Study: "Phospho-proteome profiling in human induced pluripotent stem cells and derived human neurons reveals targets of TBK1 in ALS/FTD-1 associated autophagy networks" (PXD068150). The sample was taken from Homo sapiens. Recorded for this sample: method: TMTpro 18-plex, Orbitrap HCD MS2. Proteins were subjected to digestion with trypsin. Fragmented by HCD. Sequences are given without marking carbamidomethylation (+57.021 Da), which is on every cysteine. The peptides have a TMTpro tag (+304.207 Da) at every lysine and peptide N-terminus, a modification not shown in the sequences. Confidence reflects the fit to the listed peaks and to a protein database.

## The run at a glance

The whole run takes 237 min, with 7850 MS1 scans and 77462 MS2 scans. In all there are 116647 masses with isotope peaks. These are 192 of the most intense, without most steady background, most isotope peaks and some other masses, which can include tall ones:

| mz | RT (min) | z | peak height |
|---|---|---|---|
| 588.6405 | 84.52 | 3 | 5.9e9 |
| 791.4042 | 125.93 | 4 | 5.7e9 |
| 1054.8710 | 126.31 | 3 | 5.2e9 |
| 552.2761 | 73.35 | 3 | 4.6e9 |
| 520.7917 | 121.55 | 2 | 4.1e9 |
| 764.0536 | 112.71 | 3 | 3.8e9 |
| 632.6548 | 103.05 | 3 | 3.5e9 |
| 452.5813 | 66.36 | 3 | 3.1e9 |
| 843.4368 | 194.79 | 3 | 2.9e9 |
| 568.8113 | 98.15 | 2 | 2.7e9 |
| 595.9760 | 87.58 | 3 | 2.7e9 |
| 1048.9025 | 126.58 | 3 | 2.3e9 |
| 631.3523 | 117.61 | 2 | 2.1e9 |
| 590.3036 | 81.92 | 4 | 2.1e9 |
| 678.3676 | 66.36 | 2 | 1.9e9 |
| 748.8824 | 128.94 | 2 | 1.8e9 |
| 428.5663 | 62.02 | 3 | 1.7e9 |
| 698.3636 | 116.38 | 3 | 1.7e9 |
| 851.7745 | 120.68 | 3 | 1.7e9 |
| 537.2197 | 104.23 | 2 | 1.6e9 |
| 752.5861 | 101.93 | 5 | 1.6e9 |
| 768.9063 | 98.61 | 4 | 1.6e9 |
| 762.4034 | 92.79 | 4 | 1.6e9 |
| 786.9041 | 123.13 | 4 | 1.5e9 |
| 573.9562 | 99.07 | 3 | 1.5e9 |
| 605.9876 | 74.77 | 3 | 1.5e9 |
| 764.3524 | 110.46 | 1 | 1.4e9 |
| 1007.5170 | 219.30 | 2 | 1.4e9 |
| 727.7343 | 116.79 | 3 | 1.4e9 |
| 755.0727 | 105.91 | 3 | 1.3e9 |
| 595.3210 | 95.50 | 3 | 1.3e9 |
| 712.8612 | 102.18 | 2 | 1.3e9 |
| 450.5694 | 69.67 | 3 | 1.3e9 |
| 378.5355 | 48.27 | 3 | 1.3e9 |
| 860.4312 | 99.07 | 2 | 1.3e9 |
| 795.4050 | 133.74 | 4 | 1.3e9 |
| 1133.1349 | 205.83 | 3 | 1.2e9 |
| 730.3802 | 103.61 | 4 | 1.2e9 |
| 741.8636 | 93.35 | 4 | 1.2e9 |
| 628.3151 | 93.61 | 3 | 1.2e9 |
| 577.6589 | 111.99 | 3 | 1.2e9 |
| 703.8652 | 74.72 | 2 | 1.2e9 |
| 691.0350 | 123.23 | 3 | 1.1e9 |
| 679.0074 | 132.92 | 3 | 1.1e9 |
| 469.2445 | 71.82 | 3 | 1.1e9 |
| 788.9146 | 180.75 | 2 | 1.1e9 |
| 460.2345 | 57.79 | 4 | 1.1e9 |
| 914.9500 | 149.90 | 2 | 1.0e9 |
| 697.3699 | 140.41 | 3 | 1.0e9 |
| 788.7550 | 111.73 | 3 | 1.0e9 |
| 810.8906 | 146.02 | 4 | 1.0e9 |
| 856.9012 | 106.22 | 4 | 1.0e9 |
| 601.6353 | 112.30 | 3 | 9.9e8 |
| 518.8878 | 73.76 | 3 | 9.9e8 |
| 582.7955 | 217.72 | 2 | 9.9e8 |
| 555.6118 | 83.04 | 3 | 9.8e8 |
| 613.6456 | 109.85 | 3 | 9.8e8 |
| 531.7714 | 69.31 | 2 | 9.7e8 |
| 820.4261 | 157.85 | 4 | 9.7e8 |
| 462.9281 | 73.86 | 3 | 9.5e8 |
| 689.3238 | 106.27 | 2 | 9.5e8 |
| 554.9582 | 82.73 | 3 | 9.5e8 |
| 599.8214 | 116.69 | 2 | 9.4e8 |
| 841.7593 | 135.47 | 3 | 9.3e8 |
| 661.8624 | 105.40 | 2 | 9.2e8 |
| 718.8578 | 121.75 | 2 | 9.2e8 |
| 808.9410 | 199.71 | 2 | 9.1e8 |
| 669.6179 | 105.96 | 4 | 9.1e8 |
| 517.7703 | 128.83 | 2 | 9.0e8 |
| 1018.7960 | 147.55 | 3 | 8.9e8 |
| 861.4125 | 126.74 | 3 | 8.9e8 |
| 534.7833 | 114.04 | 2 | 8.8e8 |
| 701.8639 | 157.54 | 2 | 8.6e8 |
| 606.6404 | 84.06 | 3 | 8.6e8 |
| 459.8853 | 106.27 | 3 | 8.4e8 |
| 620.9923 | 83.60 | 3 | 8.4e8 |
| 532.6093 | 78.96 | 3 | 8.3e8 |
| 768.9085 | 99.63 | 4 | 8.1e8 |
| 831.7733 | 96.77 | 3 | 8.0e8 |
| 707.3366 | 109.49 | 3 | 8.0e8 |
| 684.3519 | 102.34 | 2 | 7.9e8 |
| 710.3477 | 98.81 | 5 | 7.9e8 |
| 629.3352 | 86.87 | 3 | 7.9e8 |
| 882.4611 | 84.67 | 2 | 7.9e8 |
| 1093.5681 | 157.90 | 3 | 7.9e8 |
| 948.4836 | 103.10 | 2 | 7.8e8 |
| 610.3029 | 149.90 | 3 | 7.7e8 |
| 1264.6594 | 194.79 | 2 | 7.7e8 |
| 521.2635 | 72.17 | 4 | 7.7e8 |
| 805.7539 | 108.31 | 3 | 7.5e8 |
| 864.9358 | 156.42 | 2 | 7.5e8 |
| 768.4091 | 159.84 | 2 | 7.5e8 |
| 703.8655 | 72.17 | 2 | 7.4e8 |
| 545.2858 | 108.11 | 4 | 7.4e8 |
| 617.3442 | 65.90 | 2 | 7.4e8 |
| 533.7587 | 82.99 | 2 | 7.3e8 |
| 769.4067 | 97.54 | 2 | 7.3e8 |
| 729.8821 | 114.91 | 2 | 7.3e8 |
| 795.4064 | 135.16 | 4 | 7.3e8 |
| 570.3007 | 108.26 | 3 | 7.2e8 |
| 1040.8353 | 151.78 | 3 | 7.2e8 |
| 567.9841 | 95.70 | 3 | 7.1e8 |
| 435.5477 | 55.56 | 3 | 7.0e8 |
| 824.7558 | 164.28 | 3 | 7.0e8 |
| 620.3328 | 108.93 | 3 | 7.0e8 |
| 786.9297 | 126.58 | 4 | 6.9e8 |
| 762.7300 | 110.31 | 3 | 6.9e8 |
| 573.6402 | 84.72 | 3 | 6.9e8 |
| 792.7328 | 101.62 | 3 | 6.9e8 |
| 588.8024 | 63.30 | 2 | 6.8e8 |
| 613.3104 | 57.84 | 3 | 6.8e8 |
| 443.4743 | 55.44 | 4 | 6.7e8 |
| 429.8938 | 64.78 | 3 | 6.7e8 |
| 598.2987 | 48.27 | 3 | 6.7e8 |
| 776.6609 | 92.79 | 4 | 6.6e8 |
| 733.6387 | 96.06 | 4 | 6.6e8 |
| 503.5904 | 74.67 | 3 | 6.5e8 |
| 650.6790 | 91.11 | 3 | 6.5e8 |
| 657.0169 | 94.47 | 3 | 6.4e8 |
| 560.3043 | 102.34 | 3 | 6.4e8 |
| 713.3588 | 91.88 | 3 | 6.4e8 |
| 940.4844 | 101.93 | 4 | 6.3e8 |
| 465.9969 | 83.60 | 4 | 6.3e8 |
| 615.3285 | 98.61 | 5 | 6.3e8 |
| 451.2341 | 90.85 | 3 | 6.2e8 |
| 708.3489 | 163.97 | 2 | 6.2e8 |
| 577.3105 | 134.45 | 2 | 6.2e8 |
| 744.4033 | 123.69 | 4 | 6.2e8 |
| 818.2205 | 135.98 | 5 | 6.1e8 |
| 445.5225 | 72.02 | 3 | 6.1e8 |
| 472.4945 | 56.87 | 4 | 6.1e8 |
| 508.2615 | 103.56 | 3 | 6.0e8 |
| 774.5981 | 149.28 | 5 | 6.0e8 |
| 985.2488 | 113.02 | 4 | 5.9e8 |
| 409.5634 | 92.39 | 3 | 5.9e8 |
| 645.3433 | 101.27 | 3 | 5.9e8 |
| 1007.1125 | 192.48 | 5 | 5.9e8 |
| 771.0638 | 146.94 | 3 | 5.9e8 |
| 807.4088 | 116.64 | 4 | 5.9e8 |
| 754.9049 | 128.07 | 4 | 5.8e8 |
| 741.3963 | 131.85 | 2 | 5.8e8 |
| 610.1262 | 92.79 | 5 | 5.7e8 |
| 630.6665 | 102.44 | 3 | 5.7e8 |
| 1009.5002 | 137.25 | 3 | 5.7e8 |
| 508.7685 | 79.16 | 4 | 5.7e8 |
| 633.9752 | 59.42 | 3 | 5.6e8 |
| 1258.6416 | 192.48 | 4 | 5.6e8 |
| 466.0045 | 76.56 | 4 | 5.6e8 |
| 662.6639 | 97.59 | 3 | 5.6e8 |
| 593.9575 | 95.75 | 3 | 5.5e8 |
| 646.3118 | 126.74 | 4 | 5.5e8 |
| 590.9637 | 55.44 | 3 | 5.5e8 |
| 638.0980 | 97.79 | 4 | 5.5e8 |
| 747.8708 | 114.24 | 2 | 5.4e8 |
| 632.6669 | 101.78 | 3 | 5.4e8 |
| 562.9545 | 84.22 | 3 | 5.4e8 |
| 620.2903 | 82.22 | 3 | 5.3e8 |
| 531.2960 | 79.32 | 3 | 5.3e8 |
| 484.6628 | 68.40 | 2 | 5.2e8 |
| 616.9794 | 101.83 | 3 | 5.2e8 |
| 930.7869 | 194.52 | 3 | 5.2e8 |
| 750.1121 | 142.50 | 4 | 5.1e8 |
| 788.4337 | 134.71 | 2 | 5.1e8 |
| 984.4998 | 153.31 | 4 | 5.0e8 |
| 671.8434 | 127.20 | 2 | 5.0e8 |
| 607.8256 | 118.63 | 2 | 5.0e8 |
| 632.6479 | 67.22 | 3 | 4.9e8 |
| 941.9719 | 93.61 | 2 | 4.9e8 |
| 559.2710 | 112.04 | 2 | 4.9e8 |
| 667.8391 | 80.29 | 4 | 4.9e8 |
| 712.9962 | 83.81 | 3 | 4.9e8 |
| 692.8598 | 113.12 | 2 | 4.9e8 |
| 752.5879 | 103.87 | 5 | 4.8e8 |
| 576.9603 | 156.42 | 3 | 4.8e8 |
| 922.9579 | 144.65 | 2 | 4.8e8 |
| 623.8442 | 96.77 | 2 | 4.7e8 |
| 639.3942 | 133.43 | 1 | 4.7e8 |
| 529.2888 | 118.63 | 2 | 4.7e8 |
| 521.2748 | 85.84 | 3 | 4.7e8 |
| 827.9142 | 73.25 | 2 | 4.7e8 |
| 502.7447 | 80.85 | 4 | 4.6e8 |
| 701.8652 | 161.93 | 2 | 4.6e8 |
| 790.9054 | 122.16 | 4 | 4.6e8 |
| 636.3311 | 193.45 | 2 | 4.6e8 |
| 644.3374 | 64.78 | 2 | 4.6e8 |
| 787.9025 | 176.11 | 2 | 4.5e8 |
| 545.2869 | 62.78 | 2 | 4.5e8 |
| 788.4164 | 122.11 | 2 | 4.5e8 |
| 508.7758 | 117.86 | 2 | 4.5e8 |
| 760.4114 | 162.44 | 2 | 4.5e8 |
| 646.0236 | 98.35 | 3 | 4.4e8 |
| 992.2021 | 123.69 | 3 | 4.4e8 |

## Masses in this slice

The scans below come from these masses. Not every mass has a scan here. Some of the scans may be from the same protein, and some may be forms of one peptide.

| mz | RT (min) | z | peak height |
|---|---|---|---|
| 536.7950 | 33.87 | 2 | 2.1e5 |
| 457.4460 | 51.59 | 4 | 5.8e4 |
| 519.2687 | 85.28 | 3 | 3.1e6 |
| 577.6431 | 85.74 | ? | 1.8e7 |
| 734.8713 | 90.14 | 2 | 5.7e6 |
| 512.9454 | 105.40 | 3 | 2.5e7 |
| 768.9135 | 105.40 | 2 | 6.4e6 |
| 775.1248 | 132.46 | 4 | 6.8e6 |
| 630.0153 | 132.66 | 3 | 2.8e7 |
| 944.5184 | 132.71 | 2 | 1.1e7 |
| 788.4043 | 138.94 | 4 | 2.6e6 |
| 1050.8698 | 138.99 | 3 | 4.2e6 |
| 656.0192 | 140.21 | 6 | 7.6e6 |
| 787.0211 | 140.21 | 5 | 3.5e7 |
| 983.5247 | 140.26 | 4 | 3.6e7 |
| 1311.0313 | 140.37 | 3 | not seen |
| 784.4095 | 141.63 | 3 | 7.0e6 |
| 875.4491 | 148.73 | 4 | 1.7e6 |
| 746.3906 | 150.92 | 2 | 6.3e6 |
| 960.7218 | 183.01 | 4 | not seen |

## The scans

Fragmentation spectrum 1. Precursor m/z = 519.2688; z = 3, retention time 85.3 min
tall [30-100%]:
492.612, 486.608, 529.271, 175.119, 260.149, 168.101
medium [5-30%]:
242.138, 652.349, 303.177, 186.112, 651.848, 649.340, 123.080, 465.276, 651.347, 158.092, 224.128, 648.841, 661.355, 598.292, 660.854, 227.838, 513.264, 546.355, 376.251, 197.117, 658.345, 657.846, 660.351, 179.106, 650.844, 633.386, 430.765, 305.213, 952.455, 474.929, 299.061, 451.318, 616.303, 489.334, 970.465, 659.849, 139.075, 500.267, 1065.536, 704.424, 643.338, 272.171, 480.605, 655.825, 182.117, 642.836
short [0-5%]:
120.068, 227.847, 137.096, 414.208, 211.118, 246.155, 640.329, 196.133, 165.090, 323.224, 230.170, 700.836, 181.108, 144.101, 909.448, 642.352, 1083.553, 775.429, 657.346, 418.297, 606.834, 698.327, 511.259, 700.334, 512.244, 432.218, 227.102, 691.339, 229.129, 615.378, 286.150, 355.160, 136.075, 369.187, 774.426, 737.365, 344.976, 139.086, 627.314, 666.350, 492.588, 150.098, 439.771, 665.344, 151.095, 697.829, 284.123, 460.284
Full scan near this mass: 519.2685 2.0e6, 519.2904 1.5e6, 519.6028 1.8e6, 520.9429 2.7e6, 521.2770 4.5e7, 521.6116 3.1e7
Interpreted peaks: 175.119 = y1+ +R | 246.155 = y2+ +A | 303.177 = y3+ +G | 432.218 = y4+ +E | 529.271 = y5+ +P | 376.251 = b1+ +A | 489.334 = b2+ +L | 546.355 = b3+ +G | 633.386 = b4+ +S | 704.424 = b5+ +A | 430.765 = b6++ +R | 627.314 = b9++ +S[Phospho]PE | 655.825 = b10++ +G | 691.339 = b11++ +A | 158.092 = y1-NH3+ | 229.129 = y2-NH3+ | 286.150 = y3-NH3+ | 414.208 = y4-H2O+ | 511.259 = y5-H2O+ | 512.244 = y5-NH3+ | 598.292 = y6-H3PO4+ | 615.378 = b4-H2O+ | 465.276 = b7-H3PO4++ | 606.834 = b10-H3PO4++ | 642.352 = b11-H3PO4++ | 486.608 = precursor-H3PO4+++ | 513.264 = precursor-H2O+++ | 284.123 = int PEG | 355.160 = int PEGA | 305.213 = cleaved tag
Best hit: ALGSARS[Phospho]PEGAR
ID confidence: 99%

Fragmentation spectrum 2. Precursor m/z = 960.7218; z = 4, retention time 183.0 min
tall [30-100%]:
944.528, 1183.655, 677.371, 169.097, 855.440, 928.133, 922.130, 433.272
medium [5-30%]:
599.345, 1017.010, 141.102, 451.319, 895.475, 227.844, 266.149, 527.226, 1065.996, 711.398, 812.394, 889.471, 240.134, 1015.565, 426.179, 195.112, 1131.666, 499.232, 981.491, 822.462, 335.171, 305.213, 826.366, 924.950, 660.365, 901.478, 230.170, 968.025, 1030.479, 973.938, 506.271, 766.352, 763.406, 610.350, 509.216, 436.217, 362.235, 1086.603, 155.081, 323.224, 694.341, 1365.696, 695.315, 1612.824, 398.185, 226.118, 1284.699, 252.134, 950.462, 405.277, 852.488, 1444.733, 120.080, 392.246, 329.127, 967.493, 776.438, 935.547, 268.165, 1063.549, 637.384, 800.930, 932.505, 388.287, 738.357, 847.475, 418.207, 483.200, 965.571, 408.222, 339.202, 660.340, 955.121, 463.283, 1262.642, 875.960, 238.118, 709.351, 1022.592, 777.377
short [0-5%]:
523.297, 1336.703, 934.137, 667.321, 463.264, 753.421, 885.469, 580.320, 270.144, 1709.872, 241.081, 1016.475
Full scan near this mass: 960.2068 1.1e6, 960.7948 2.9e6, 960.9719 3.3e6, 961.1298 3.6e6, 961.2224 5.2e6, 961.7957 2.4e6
Interpreted peaks: 523.297 = y5+ | 580.320 = y6+ +G | 677.371 = y7+ +P | 776.438 = y8+ +V | 847.475 = y9+ +A | 944.528 = y10+ +P | 1015.565 = y11+ +A | 1086.603 = y12+ +A | 1183.655 = y13+ +P | 1284.699 = y14+ +T | 1444.733 = y15+ +C | 1612.824 = y17+ +PA | 1709.872 = y18+ +P | 855.440 = y18++ | 362.235 = b1+ +G | 433.272 = b2+ +A | 950.462 = b7+ | 1063.549 = b8+ +L | 973.938 = b16++ | 1030.479 = b17++ +L | 1065.996 = b18++ +A | 506.271 = y5-NH3+ | 660.340 = y7-NH3+ | 599.345 = b4-H3PO4+ | 753.421 = b6-H3PO4+ | 852.488 = b7-H3PO4+ | 965.571 = b8-H3PO4+ | 1022.592 = b9-H3PO4+ | 812.394 = b14-H3PO4++ | 924.950 = b16-H3PO4++ | 981.491 = b17-H3PO4++ | 1017.010 = b18-H3PO4++ | 405.277 = a2+ | 141.102 = int AP-CO | 155.081 = int PG | 169.097 = int AP | 195.112 = int PP | 226.118 = int PQ | 240.134 = int PAA | 252.134 = int PGP | 266.149 = int APP | 268.165 = int LGP | 270.144 = int TPA | 329.127 = int PAC | 339.202 = int PQL | 408.222 = int PAAPA | 426.179 = int PPAC | 527.226 = int PPACT | 305.213 = cleaved tag
Best hit: GAPS[Phospho]PGVLGPHAS[Phospho]EPQLAPPACTPAAPAVPGPPGPR
ID confidence: 99%

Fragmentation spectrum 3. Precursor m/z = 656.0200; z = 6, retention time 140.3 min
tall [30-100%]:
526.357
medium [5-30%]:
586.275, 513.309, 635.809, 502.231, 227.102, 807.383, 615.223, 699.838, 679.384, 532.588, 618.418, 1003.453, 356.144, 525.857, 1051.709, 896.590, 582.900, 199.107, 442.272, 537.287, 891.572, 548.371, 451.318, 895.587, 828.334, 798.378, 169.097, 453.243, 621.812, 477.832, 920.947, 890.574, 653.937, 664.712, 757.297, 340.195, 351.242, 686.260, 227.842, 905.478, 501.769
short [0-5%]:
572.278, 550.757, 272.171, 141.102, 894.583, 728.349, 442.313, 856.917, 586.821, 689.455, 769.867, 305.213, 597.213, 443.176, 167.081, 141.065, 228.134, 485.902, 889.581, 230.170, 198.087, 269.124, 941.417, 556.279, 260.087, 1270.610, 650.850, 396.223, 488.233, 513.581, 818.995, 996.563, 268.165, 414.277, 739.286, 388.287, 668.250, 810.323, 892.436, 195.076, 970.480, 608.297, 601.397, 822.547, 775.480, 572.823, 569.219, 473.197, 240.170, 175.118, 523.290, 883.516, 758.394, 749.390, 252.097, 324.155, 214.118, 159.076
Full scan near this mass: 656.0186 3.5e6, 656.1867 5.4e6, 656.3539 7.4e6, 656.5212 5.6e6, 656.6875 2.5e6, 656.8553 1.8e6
Interpreted peaks: 451.318 = y1+ +K | 442.313 = y2++ +K | 477.832 = y3++ +A | 1051.709 = y4+ +P | 526.357 = y4++ | 351.242 = y4+++ | 582.900 = y5++ +I | 618.418 = y6++ +A | 653.937 = y7++ +A | 689.455 = y8++ +A | 775.480 = y10++ +GD | 818.995 = y11++ +S | 883.516 = y12++ +E | 996.563 = y14++ +PE | 664.712 = y14+++ | 442.272 = b1+ +H | 513.309 = b2+ +A | 1003.453 = b6+ | 502.231 = b6++ | 550.757 = b7++ +P | 586.275 = b8++ +A | 1270.610 = b9+ +V | 635.809 = b9++ | 699.838 = b10++ +Q | 728.349 = b11++ +G | 807.383 = b13++ +TG | 856.917 = b14++ +V | 892.436 = b15++ +A | 920.947 = b16++ +G | 970.480 = b17++ +V | 679.384 = b4-H3PO4+ | 340.195 = b4-H3PO4++ | 905.478 = b6-H3PO4+ | 453.243 = b6-H3PO4++ | 501.769 = b7-H3PO4++ | 537.287 = b8-H3PO4++ | 586.821 = b9-H3PO4++ | 650.850 = b10-H3PO4++ | 769.867 = b12-H2O++ | 758.394 = b13-H3PO4++ | 798.378 = b13-H2O++ | 414.277 = a1+ | 141.065 = int GT-H2O | 141.102 = int AP-CO | 159.076 = int GT | 169.097 = int AP | 199.107 = int PE-CO | 214.118 = int AAA | 227.102 = int PE | 228.134 = int VQ | 260.087 = int SGD | 268.165 = int PAV | 324.155 = int PEP | 356.144 = int PEE | 396.223 = int PAVQ | 443.176 = int PEES | 601.397 = int PAK | 615.223 = int PEESGD | 305.213 = cleaved tag
Best hit: HAPS[Phospho]PEPAVQGTGVAGVPEESGDAAAIPAKK
ID confidence: 99%

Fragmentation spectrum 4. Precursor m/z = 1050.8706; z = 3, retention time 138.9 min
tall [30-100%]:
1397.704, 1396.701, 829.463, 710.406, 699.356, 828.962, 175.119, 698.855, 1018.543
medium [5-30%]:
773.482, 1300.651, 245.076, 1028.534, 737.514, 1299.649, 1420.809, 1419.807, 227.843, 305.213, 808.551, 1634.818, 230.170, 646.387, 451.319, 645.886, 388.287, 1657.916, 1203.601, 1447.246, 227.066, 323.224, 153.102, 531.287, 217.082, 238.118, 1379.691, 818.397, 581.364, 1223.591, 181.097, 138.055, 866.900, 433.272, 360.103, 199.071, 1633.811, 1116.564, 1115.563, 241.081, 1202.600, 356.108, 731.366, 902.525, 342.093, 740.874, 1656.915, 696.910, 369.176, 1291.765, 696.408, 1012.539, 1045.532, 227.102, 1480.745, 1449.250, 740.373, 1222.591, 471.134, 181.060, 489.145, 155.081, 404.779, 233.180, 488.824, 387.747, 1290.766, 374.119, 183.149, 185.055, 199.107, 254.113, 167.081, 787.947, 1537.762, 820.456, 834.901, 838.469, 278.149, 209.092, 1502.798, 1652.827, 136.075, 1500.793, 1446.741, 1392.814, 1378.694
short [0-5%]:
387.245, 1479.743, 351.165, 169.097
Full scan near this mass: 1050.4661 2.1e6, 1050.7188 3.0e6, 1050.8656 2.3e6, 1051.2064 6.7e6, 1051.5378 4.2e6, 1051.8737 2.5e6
Interpreted peaks: 175.119 = y1+ +R | 531.287 = y4+ +QLD | 731.366 = y6+ +AE | 818.397 = y7+ +S | 1028.534 = y9+ +PL | 1115.563 = y10+ +S | 1202.600 = y11+ +S | 1299.649 = y12+ +P | 1396.701 = y13+ +P | 698.855 = y13++ | 737.514 = b1+ +K | 808.551 = b2+ +A | 404.779 = b2++ | 488.824 = b4++ +PA | 581.364 = b6++ +GQ | 1290.766 = b7+ +E | 645.886 = b7++ | 1419.807 = b8+ +E | 710.406 = b8++ | 1378.694 = y13-H2O+ | 1479.743 = y14-H3PO4+ | 740.373 = y14-H3PO4++ | 1633.811 = y16-H3PO4+ | 1656.915 = b11-H3PO4+ | 828.962 = b11-H3PO4++ | 369.176 = int PPSS | 305.213 = cleaved tag | 646.387 = b7++ isotope | 699.356 = y13++ isotope | 740.874 = y14-H3PO4++ isotope | 829.463 = b11-H3PO4++ isotope | 1116.564 = y10+ isotope | 1291.765 = b7+ isotope | 1300.651 = y12+ isotope | 1397.704 = y13+ isotope | 1420.809 = b8+ isotope | 1480.745 = y14-H3PO4+ isotope | 1657.916 = b11-H3PO4+ isotope
Best hit: KAPAGQEEPGT[Phospho]PPSSPLSAEQLDR
ID confidence: 99%

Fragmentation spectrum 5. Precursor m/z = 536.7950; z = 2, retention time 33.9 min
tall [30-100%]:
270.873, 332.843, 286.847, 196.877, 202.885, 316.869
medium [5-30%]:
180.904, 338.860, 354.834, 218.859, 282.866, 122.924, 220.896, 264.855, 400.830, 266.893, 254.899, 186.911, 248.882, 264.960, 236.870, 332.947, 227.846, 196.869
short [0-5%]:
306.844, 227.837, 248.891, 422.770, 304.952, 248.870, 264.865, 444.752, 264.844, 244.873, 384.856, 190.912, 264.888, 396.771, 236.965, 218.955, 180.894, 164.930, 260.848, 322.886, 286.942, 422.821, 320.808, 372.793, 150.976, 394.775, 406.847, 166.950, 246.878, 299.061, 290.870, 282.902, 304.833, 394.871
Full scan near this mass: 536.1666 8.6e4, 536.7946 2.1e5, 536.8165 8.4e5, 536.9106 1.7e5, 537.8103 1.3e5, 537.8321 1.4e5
Interpreted peaks: nothing assigned
Best hit: no peptide assigned

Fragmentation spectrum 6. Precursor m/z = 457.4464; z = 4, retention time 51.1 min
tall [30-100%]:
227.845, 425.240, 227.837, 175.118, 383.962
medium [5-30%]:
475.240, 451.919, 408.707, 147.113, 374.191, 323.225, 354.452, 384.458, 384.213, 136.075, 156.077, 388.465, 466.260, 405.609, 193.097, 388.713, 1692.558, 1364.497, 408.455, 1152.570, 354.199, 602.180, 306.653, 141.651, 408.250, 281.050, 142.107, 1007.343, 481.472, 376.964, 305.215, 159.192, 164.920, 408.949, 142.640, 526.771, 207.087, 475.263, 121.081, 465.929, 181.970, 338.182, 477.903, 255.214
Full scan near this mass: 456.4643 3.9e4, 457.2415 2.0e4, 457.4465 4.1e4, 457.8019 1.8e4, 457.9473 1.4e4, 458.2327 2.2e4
Interpreted peaks: nothing assigned
Best hit: no peptide assigned

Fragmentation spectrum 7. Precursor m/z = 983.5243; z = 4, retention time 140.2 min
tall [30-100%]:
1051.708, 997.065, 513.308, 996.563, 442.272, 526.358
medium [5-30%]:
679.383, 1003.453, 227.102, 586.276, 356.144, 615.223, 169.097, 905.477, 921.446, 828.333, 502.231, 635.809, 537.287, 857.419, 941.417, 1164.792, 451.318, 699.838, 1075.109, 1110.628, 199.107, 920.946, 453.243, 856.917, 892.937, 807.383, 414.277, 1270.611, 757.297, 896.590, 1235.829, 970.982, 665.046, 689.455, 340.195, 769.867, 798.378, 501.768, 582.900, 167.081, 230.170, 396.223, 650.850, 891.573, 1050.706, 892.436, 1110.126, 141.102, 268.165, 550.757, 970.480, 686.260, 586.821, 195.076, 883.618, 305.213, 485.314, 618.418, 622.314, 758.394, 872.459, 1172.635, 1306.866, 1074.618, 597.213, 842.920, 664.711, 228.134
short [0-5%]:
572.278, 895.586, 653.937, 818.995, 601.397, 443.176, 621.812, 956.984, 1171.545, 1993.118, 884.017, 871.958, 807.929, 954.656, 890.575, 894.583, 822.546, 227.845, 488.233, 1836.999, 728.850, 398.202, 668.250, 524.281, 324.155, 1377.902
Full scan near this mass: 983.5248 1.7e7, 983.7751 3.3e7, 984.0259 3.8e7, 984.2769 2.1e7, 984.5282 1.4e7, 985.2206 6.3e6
The same neutral mass as scan 3, in a different charge state and at about the same time. The peaks in common include that scan's y4++, y5++, y6++, y7++, y8++, y11++, y14++ and y14+++.
Interpreted peaks: 451.318 = y1+ +K | 883.618 = y2+ +K | 954.656 = y3+ +A | 1051.708 = y4+ +P | 526.358 = y4++ | 1164.792 = y5+ +I | 582.900 = y5++ | 1235.829 = y6+ +A | 618.418 = y6++ | 1306.866 = y7+ +A | 653.937 = y7++ | 1377.902 = y8+ +A | 689.455 = y8++ | 818.995 = y11++ +SGD | 996.563 = y14++ +PEE | 664.711 = y14+++ | 1074.618 = y16++ +GV | 1110.126 = y17++ +A | 442.272 = b1+ +H | 513.308 = b2+ +A | 1003.453 = b6+ | 502.231 = b6++ | 550.757 = b7++ +P | 1171.545 = b8+ +A | 586.276 = b8++ | 1270.611 = b9+ +V | 635.809 = b9++ | 699.838 = b10++ +Q | 807.383 = b13++ +GTG | 856.917 = b14++ +V | 892.436 = b15++ +A | 920.946 = b16++ +G | 970.480 = b17++ +V | 679.383 = b4-H3PO4+ | 340.195 = b4-H3PO4++ | 905.477 = b6-H3PO4+ | 453.243 = b6-H3PO4++ | 501.768 = b7-H3PO4++ | 537.287 = b8-H3PO4++ | 1172.635 = b9-H3PO4+ | 586.821 = b9-H3PO4++ | 650.850 = b10-H3PO4++ | 769.867 = b12-H2O++ | 758.394 = b13-H3PO4++ | 798.378 = b13-H2O++ | 807.929 = b14-H3PO4++ | 871.958 = b16-H3PO4++ | 414.277 = a1+ | 485.314 = a2+ | 141.102 = int AP-CO | 169.097 = int AP | 199.107 = int PE-CO | 227.102 = int PE | 228.134 = int VQ | 268.165 = int PAV | 324.155 = int PEP | 356.144 = int PEE | 396.223 = int PAVQ | 443.176 = int PEES | 601.397 = int PAK | 615.223 = int PEESGD | 622.314 = int PEPAVQ | 305.213 = cleaved tag | 665.046 = y14+++ isotope | 857.419 = b14++ isotope | 872.459 = b16-H3PO4++ isotope | 892.937 = b15++ isotope | 921.446 = b16++ isotope | 970.982 = b17++ isotope | 997.065 = y14++ isotope | 1110.628 = y17++ isotope
Best hit: HAPS[Phospho]PEPAVQGTGVAGVPEESGDAAAIPAKK
ID confidence: 99%

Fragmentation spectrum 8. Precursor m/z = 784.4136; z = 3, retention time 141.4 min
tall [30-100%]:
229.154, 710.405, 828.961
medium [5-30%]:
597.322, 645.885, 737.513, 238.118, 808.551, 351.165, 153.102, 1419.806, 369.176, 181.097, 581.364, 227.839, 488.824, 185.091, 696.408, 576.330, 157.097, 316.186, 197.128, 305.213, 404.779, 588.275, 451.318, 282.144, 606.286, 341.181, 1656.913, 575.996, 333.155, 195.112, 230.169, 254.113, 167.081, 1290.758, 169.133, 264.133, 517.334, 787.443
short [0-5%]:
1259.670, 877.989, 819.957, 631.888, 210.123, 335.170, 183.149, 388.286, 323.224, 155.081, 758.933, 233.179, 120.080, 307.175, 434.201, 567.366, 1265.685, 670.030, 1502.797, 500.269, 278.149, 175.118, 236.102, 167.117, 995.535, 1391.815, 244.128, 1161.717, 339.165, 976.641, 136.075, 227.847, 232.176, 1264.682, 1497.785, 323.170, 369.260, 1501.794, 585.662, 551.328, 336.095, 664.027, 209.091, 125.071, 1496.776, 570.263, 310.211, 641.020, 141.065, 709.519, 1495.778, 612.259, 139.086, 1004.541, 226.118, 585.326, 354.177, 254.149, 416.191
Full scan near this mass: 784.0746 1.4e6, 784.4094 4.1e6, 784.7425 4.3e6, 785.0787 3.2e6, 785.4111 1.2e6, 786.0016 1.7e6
Compared with scan 4, the neutral mass is about 799.37 Da lighter. Shared peaks include scan 4's b2+, b2++, b4++, b6++, b7+, b7++, b8+ and b8++. Shifted by that mass: scan 4's y10+ to 316.186 (y3+ here), y12+ to 500.269 (y5+ here), y13+ to 597.322 (y6+ here).
Interpreted peaks: 229.154 = y2+ +PL | 316.186 = y3+ +S | 500.269 = y5+ +PS | 597.322 = y6+ +P | 737.513 = b1+ +K | 369.260 = b1++ | 808.551 = b2+ +A | 404.779 = b2++ | 976.641 = b4+ +PA | 488.824 = b4++ | 517.334 = b5++ +G | 1161.717 = b6+ +Q | 581.364 = b6++ | 1290.758 = b7+ +E | 645.885 = b7++ | 1419.806 = b8+ +E | 710.405 = b8++ | 758.933 = b9++ +P | 787.443 = b10++ +G | 1656.913 = b11-H3PO4+ | 828.961 = b11-H3PO4++ | 709.519 = a1+ | 1391.815 = a8+ | 155.081 = int PG | 157.097 = int PS-CO | 167.081 = int PS-H2O | 167.117 = int PP-CO | 185.091 = int PS | 195.112 = int PP | 226.118 = int PAG | 264.133 = int PPS-H2O | 282.144 = int PPS | 336.095 = int PGT[Phospho] | 354.177 = int PAGQ | 369.176 = int PPSS | 612.259 = int PAGQEE | 305.213 = cleaved tag
Best hit: KAPAGQEEPGT[Phospho]PPSSPL
ID confidence: 90%

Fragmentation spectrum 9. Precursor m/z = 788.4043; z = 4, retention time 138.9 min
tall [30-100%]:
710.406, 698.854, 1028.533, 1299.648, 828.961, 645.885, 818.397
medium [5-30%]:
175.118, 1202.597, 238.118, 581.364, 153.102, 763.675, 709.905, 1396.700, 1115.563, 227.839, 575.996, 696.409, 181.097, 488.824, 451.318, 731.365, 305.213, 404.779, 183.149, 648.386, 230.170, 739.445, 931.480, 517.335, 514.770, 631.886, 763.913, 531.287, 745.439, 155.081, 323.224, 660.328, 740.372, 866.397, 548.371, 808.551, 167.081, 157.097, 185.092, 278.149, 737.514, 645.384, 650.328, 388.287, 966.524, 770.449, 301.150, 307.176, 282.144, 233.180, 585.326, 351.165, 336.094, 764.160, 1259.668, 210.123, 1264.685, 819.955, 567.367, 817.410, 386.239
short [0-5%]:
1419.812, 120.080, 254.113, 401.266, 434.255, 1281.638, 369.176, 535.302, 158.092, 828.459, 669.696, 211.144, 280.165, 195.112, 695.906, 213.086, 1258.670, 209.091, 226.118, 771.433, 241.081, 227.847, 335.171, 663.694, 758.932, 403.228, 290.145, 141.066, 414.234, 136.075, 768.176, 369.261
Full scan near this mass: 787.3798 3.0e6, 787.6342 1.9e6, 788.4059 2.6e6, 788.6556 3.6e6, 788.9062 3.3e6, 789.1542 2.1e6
The same neutral mass as scan 4, in a different charge state and at about the same time. Recurring here: that scan's y6+, y7+, y9+, y10+, y11+, y12+, y13+ and y13++.
Interpreted peaks: 175.118 = y1+ +R | 290.145 = y2+ +D | 403.228 = y3+ +L | 531.287 = y4+ +Q | 660.328 = y5+ +E | 731.365 = y6+ +A | 818.397 = y7+ +S | 931.480 = y8+ +L | 1028.533 = y9+ +P | 514.770 = y9++ | 1115.563 = y10+ +S | 1202.597 = y11+ +S | 1299.648 = y12+ +P | 650.328 = y12++ | 1396.700 = y13+ +P | 698.854 = y13++ | 866.397 = y16++ +PGT[Phospho] | 737.514 = b1+ +K | 369.261 = b1++ | 808.551 = b2+ +A | 404.779 = b2++ | 488.824 = b4++ +PA | 517.335 = b5++ +G | 581.364 = b6++ +Q | 645.885 = b7++ +E | 1419.812 = b8+ +E | 710.406 = b8++ | 758.932 = b9++ +P | 158.092 = y1-NH3+ | 1281.638 = y12-H2O+ | 740.372 = y14-H3PO4++ | 817.410 = y16-H3PO4++ | 828.961 = b11-H3PO4++ | 763.913 = precursor-H3PO4++++ | 155.081 = int PG | 157.097 = int PS-CO | 167.081 = int PS-H2O | 183.149 = int PL-CO | 185.092 = int PS | 195.112 = int PP | 211.144 = int PL | 226.118 = int PAG | 282.144 = int PPS | 336.094 = int PGT[Phospho] | 369.176 = int PPSS | 305.213 = cleaved tag | 764.160 = precursor-H3PO4++++ isotope
Best hit: KAPAGQEEPGT[Phospho]PPSSPLSAEQLDR
ID confidence: 99%

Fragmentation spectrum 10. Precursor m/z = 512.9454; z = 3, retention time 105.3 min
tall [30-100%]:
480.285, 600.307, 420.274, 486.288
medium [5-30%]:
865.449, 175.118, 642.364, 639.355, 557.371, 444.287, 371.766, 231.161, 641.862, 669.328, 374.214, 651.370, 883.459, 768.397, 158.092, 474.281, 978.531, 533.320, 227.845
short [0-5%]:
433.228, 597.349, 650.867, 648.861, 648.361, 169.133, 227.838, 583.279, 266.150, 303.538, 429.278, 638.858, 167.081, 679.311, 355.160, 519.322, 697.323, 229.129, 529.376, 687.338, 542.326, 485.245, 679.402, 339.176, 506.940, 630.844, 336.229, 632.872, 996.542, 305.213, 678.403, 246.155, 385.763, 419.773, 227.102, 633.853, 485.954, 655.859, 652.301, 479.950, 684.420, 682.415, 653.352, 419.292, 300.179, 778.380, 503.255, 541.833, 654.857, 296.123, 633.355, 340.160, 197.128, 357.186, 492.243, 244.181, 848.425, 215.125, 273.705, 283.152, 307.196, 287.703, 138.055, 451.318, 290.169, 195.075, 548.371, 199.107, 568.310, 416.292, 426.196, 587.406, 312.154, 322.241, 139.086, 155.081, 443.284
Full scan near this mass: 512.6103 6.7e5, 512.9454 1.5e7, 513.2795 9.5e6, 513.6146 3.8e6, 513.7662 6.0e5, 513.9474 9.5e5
Interpreted peaks: 175.118 = y1+ +R | 246.155 = y2+ +A | 374.214 = y3+ +Q | 503.255 = y4+ +E | 600.307 = y5+ +P | 231.161 = b1++ +R | 287.703 = b2++ +I | 336.229 = b3++ +P | 385.763 = b4++ +V | 158.092 = y1-NH3+ | 229.129 = y2-NH3+ | 357.186 = y3-NH3+ | 485.245 = y4-H2O+ | 583.279 = y5-NH3+ | 669.328 = y6-H3PO4+ | 768.397 = y7-H3PO4+ | 865.449 = y8-H3PO4+ | 433.228 = y8-H3PO4++ | 978.531 = y9-H3PO4+ | 557.371 = b2-NH3+ | 420.274 = b5-H3PO4++ | 533.320 = b7-H3PO4++ | 597.349 = b8-H3PO4++ | 632.872 = b9-H3PO4++ | 480.285 = precursor-H3PO4+++ | 506.940 = precursor-H2O+++ | 169.133 = int PV-CO | 197.128 = int PV | 199.107 = int PE-CO | 227.102 = int PE | 355.160 = int PEQ | 426.196 = int PEQA | 305.213 = cleaved tag
Best hit: RIPVS[Phospho]PEQAR
ID confidence: 99%

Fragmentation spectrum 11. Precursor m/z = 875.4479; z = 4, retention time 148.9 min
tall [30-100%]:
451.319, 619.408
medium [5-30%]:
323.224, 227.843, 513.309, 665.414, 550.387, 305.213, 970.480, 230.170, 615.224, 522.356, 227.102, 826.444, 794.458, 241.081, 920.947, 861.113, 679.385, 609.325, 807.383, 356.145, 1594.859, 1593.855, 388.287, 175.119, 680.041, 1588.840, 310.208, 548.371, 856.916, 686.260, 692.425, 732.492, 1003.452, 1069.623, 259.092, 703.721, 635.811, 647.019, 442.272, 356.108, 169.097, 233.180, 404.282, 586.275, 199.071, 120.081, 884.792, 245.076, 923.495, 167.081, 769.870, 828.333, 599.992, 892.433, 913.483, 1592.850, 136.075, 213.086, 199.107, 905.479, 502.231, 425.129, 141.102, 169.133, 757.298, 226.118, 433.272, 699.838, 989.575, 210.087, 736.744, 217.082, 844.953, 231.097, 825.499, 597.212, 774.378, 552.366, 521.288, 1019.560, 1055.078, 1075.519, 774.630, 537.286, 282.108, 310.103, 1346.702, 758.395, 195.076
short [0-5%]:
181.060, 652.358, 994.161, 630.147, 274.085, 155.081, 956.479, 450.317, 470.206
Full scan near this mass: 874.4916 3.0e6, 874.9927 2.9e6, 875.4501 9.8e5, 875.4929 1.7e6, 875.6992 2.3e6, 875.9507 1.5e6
Compared with scan 7, the neutral mass is about 432.31 Da lighter. Shared peaks include scan 7's b9++, b10++, b13++, b14++, b15++, b16++, b17++ and y1+. Shifted by that mass, divided by the ion's charge: that scan's y3+ to 522.356 (y2+ here), y4+ to 619.408 (y3+ here), y4++ to 310.208 (y3++ here), y5+ to 732.492 (y4+ here).
Interpreted peaks: 451.319 = y1+ +K | 522.356 = y2+ +A | 619.408 = y3+ +P | 310.208 = y3++ | 732.492 = y4+ +I | 442.272 = b1+ +H | 513.309 = b2+ +A | 1003.452 = b6+ | 502.231 = b6++ | 586.275 = b8++ +PA | 635.811 = b9++ +V | 699.838 = b10++ +Q | 807.383 = b13++ +GTG | 856.916 = b14++ +V | 892.433 = b15++ +A | 920.947 = b16++ +G | 970.480 = b17++ +V | 679.385 = b4-H3PO4+ | 905.479 = b6-H3PO4+ | 537.286 = b8-H3PO4++ | 769.870 = b12-H2O++ | 758.395 = b13-H3PO4++ | 356.145 = int PEE | 615.224 = int PEESGD | 305.213 = cleaved tag
Best hit: HAPS[Phospho]PEPAVQGTGVAGVPEESGDAAAIPAK
ID confidence: 99%

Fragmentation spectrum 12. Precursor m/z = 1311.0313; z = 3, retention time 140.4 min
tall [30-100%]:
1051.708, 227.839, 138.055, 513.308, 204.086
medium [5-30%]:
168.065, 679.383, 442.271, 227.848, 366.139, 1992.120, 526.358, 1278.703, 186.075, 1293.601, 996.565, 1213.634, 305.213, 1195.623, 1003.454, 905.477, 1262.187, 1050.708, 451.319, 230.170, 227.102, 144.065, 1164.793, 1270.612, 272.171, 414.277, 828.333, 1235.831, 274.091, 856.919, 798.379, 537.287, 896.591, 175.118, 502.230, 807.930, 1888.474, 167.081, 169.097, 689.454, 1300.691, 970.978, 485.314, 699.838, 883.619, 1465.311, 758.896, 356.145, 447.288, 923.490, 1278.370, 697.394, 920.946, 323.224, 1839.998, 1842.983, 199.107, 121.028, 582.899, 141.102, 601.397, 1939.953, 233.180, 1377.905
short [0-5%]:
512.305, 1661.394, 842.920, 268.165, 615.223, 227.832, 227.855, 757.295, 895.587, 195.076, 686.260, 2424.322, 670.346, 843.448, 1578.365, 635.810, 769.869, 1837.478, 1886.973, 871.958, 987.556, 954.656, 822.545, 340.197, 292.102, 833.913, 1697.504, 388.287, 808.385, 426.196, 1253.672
Same neutral mass as scan 7, in a different charge state and at about the same time. The peaks in common include scan 7's y4+, y4++, y5+, y5++, y6+, y8+, y8++ and y14++.
Interpreted peaks: 451.319 = y1+ +K | 883.619 = y2+ +K | 954.656 = y3+ +A | 1051.708 = y4+ +P | 526.358 = y4++ | 1164.793 = y5+ +I | 582.899 = y5++ | 1235.831 = y6+ +A | 1377.905 = y8+ +AA | 689.454 = y8++ | 1992.120 = y14+ | 996.565 = y14++ | 442.271 = b1+ +H | 513.308 = b2+ +A | 1003.454 = b6+ | 502.230 = b6++ | 1270.612 = b9+ +PAV | 635.810 = b9++ | 699.838 = b10++ +Q | 856.919 = b14++ | 920.946 = b16++ +AG | 1939.953 = b17+ +V | 987.556 = y14-H2O++ | 679.383 = b4-H3PO4+ | 340.197 = b4-H3PO4++ | 905.477 = b6-H3PO4+ | 537.287 = b8-H3PO4++ | 1300.691 = b10-H3PO4+ | 769.869 = b12-H2O++ | 798.379 = b13-H2O++ | 807.930 = b14-H3PO4++ | 843.448 = b15-H3PO4++ | 871.958 = b16-H3PO4++ | 414.277 = a1+ | 485.314 = a2+ | 1278.370 = precursor-H3PO4+++ | 141.102 = int AP-CO | 169.097 = int AP | 199.107 = int PE-CO | 227.102 = int PE | 268.165 = int PAV | 356.145 = int PEE | 601.397 = int PAK | 615.223 = int PEESGD | 305.213 = cleaved tag | 1278.703 = precursor-H3PO4+++ isotope
Best hit: HAPS[Phospho]PEPAVQGTGVAGVPEESGDAAAIPAKK
ID confidence: 99%

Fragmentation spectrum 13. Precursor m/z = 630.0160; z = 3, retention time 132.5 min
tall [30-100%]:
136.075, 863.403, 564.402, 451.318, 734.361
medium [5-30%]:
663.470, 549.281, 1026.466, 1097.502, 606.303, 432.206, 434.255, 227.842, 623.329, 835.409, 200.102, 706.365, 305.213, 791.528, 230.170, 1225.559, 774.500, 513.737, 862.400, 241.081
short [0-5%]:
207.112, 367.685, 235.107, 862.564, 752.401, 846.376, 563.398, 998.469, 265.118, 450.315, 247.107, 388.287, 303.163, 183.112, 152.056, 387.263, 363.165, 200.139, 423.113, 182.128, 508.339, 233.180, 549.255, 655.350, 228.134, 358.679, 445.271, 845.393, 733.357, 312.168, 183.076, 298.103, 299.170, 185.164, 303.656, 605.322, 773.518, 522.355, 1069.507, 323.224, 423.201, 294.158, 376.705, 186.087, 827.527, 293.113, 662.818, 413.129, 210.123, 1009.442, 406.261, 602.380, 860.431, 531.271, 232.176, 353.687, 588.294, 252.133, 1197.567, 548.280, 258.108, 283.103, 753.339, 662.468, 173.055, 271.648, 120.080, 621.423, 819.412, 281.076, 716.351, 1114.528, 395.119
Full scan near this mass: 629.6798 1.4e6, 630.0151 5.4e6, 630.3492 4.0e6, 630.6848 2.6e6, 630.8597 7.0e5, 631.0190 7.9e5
Interpreted peaks: 451.318 = y1+ +K | 564.402 = y2+ +I | 663.470 = y3+ +V | 791.528 = y4+ +Q | 862.564 = y5+ +A | 434.255 = b1+ +E | 549.281 = b2+ +D | 606.303 = b3+ +G | 734.361 = b4+ +Q | 863.403 = b5+ +E | 1026.466 = b6+ +Y | 1097.502 = b7+ +A | 1225.559 = b8+ +Q | 773.518 = y4-H2O+ | 774.500 = y4-NH3+ | 531.271 = b2-H2O+ | 588.294 = b3-H2O+ | 716.351 = b4-H2O+ | 845.393 = b5-H2O+ | 846.376 = b5-NH3+ | 1009.442 = b6-NH3+ | 406.261 = a1+ | 706.365 = a4+ | 835.409 = a5+ | 998.469 = a6+ | 1069.507 = a7+ | 1197.567 = a8+ | 173.055 = int DG | 186.087 = int GQ | 200.102 = int AQ | 200.139 = int QV-CO | 207.112 = int YA-CO | 228.134 = int QV | 235.107 = int YA | 258.108 = int QE | 265.118 = int EY-CO | 293.113 = int EY | 299.170 = int AQV | 363.165 = int YAQ | 136.075 = imm. Y | 305.213 = cleaved tag
Best hit: EDGQEYAQVIK
ID confidence: 99%

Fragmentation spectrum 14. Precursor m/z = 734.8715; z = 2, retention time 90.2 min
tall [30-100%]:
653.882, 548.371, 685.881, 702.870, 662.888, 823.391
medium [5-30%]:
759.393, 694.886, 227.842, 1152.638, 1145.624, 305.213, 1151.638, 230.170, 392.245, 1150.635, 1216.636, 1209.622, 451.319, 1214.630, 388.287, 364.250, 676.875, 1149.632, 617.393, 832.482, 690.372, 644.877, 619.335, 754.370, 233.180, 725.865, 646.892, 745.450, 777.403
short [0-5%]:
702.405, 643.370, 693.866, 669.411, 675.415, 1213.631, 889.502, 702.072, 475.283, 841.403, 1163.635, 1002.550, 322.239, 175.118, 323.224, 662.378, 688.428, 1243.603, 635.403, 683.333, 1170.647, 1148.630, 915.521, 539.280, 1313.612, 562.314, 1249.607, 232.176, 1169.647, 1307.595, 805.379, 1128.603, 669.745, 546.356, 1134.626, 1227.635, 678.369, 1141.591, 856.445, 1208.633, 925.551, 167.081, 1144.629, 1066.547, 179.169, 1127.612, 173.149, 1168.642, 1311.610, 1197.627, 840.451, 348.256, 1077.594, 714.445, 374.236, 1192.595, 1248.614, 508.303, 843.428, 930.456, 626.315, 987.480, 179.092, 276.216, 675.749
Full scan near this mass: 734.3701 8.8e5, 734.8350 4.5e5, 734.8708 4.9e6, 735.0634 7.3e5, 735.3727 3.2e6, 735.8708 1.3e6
Interpreted peaks: 451.319 = y1+ +K | 548.371 = y2+ +P | 843.428 = y5+ +GAS[Phospho] | 930.456 = y6+ +S | 392.245 = b1+ +S | 539.280 = b2+ +M[Oxidation] | 626.315 = b3+ +S | 683.333 = b4+ +G | 754.370 = b5+ +A | 617.393 = y3-H3PO4+ | 688.428 = y4-H3PO4+ | 745.450 = y5-H3PO4+ | 832.482 = y6-H3PO4+ | 475.283 = b2-CH4SO+ | 562.314 = b3-CH4SO+ | 619.335 = b4-CH4SO+ | 690.372 = b5-CH4SO+ | 823.391 = b6-H3PO4+ | 364.250 = a1+ | 685.881 = precursor-H3PO4++ | 702.870 = precursor-CH4SO++ | 725.865 = precursor-H2O++ | 305.213 = cleaved tag
Best hit: SM[Oxidation]SGAS[Phospho]PK
ID confidence: 99%

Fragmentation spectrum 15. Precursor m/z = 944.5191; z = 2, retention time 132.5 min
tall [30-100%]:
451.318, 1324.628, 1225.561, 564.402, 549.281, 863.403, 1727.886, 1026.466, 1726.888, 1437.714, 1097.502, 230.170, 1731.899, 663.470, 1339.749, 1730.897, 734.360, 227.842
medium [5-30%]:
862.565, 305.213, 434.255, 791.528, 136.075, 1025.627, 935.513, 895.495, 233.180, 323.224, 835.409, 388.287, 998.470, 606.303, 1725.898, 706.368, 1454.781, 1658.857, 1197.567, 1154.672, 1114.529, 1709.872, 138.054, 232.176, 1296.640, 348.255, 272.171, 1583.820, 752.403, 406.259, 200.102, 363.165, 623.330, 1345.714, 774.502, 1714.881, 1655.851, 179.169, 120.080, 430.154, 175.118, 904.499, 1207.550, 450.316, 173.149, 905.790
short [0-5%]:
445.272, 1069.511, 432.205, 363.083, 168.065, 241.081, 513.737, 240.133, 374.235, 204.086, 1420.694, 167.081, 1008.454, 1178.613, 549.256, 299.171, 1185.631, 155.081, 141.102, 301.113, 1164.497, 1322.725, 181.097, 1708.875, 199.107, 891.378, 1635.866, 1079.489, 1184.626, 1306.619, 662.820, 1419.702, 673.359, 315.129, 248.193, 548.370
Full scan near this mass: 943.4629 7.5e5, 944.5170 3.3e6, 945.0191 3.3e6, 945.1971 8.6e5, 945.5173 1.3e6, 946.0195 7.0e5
Same neutral mass as scan 13, in a different charge state and at about the same time. Shared peaks include scan 13's b6+, b7+, b8+, y1+, y2+, y3+, y4+ and y5+.
Interpreted peaks: 451.318 = y1+ +K | 564.402 = y2+ +I | 663.470 = y3+ +V | 791.528 = y4+ +Q | 862.565 = y5+ +A | 1025.627 = y6+ +Y | 1154.672 = y7+ +E | 1339.749 = y9+ +GQ | 1454.781 = y10+ +D | 434.255 = b1+ +E | 549.281 = b2+ +D | 606.303 = b3+ +G | 734.360 = b4+ +Q | 863.403 = b5+ +E | 1026.466 = b6+ +Y | 1097.502 = b7+ +A | 1225.561 = b8+ +Q | 1324.628 = b9+ +V | 1437.714 = b10+ +I | 774.502 = y4-NH3+ | 1322.725 = y9-NH3+ | 1008.454 = b6-H2O+ | 1079.489 = b7-H2O+ | 1207.550 = b8-H2O+ | 1306.619 = b9-H2O+ | 1419.702 = b10-H2O+ | 1420.694 = b10-NH3+ | 406.259 = a1+ | 706.368 = a4+ | 835.409 = a5+ | 998.470 = a6+ | 1069.511 = a7+ | 1197.567 = a8+ | 1296.640 = a9+ | 935.513 = precursor-H2O++ | 200.102 = int AQ | 299.171 = int AQV | 301.113 = int DGQ | 315.129 = int GQE | 363.165 = int YAQ | 430.154 = int DGQE | 136.075 = imm. Y | 305.213 = cleaved tag
Best hit: EDGQEYAQVIK
ID confidence: 99%

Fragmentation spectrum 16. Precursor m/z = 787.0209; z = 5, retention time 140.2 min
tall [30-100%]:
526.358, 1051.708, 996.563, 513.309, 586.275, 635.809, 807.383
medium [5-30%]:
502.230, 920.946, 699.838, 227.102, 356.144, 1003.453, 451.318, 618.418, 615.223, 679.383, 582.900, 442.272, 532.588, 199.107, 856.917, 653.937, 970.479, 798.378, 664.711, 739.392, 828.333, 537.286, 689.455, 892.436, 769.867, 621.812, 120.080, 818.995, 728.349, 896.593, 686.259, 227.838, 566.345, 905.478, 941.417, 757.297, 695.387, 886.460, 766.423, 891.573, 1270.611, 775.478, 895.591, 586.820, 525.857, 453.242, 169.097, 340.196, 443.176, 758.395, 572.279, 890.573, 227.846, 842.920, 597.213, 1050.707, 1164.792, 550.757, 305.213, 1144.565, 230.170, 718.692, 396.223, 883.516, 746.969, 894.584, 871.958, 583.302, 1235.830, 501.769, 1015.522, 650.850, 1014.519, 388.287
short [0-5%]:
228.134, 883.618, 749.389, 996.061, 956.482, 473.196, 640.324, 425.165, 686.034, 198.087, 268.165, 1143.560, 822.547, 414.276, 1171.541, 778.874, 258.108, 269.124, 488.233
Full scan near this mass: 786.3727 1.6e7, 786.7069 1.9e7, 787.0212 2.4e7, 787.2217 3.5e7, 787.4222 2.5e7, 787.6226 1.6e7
The same neutral mass as scan 7, at another charge and at about the same time. Shared peaks include that scan's y5++, y6+, y6++, y7++, y8++, y11++, y14++ and y14+++.
Interpreted peaks: 451.318 = y1+ +K | 883.618 = y2+ +K | 1051.708 = y4+ +PA | 526.358 = y4++ | 1164.792 = y5+ +I | 582.900 = y5++ | 1235.830 = y6+ +A | 618.418 = y6++ | 653.937 = y7++ +A | 689.455 = y8++ +A | 746.969 = y9++ +D | 775.478 = y10++ +G | 818.995 = y11++ +S | 883.516 = y12++ +E | 996.563 = y14++ +PE | 664.711 = y14+++ | 442.272 = b1+ +H | 513.309 = b2+ +A | 1003.453 = b6+ | 502.230 = b6++ | 550.757 = b7++ +P | 1171.541 = b8+ +A | 586.275 = b8++ | 1270.611 = b9+ +V | 635.809 = b9++ | 699.838 = b10++ +Q | 728.349 = b11++ +G | 778.874 = b12++ +T | 807.383 = b13++ +G | 856.917 = b14++ +V | 892.436 = b15++ +A | 920.946 = b16++ +G | 970.479 = b17++ +V | 679.383 = b4-H3PO4+ | 340.196 = b4-H3PO4++ | 905.478 = b6-H3PO4+ | 453.242 = b6-H3PO4++ | 501.769 = b7-H3PO4++ | 537.286 = b8-H3PO4++ | 586.820 = b9-H3PO4++ | 650.850 = b10-H3PO4++ | 769.867 = b12-H2O++ | 758.395 = b13-H3PO4++ | 798.378 = b13-H2O++ | 871.958 = b16-H3PO4++ | 414.276 = a1+ | 169.097 = int AP | 199.107 = int PE-CO | 227.102 = int PE | 228.134 = int VQ | 258.108 = int DAA | 268.165 = int PAV | 356.144 = int PEE | 396.223 = int PAVQ | 443.176 = int PEES | 615.223 = int PEESGD | 305.213 = cleaved tag
Best hit: HAPS[Phospho]PEPAVQGTGVAGVPEESGDAAAIPAKK
ID confidence: 99%

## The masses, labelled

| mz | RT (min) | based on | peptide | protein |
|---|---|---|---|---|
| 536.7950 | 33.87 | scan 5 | unassigned | - |
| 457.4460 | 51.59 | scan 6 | unassigned | - |
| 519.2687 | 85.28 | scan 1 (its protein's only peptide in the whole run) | ALGSARS[Phospho]PEGAR | GPRIN1 (rests on one peptide) |
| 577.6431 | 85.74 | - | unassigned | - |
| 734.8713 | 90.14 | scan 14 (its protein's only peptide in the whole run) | SM[Oxidation]SGAS[Phospho]PK | CDC25A (rests on one peptide) |
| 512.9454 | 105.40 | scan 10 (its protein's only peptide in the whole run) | RIPVS[Phospho]PEQAR | ACTR8 (rests on one peptide) |
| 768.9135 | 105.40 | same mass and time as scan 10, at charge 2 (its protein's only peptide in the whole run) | RIPVS[Phospho]PEQAR | ACTR8 (rests on one peptide) |
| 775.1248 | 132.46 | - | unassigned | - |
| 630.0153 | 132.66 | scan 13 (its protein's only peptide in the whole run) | EDGQEYAQVIK | EIF1AY (or a close relative) (rests on one peptide) |
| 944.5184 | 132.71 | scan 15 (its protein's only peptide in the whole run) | EDGQEYAQVIK | EIF1AY (or a close relative) (rests on one peptide) |
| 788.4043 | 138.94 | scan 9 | KAPAGQEEPGT[Phospho]PPSSPLSAEQLDR | UNG |
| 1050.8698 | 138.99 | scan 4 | KAPAGQEEPGT[Phospho]PPSSPLSAEQLDR | UNG |
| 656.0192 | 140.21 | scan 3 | HAPS[Phospho]PEPAVQGTGVAGVPEESGDAAAIPAKK | UNG |
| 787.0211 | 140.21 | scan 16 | HAPS[Phospho]PEPAVQGTGVAGVPEESGDAAAIPAKK | UNG |
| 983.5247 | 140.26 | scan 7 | HAPS[Phospho]PEPAVQGTGVAGVPEESGDAAAIPAKK | UNG |
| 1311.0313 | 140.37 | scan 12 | HAPS[Phospho]PEPAVQGTGVAGVPEESGDAAAIPAKK | UNG |
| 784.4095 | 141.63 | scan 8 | KAPAGQEEPGT[Phospho]PPSSPL | UNG |
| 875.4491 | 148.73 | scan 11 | HAPS[Phospho]PEPAVQGTGVAGVPEESGDAAAIPAK | UNG |
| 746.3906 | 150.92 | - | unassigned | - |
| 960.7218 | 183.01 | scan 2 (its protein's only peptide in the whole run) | GAPS[Phospho]PGVLGPHAS[Phospho]EPQLAPPACTPAAPAVPGPPGPR | PAK4 (rests on one peptide) |

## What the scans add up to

- Scans 3, 4, 7, 8, 9, 11, 12 and 16: 4 peptides of Uracil-DNA glycosylase (UNG, P13051). These scans cover residues 20-73 of its 313 residues.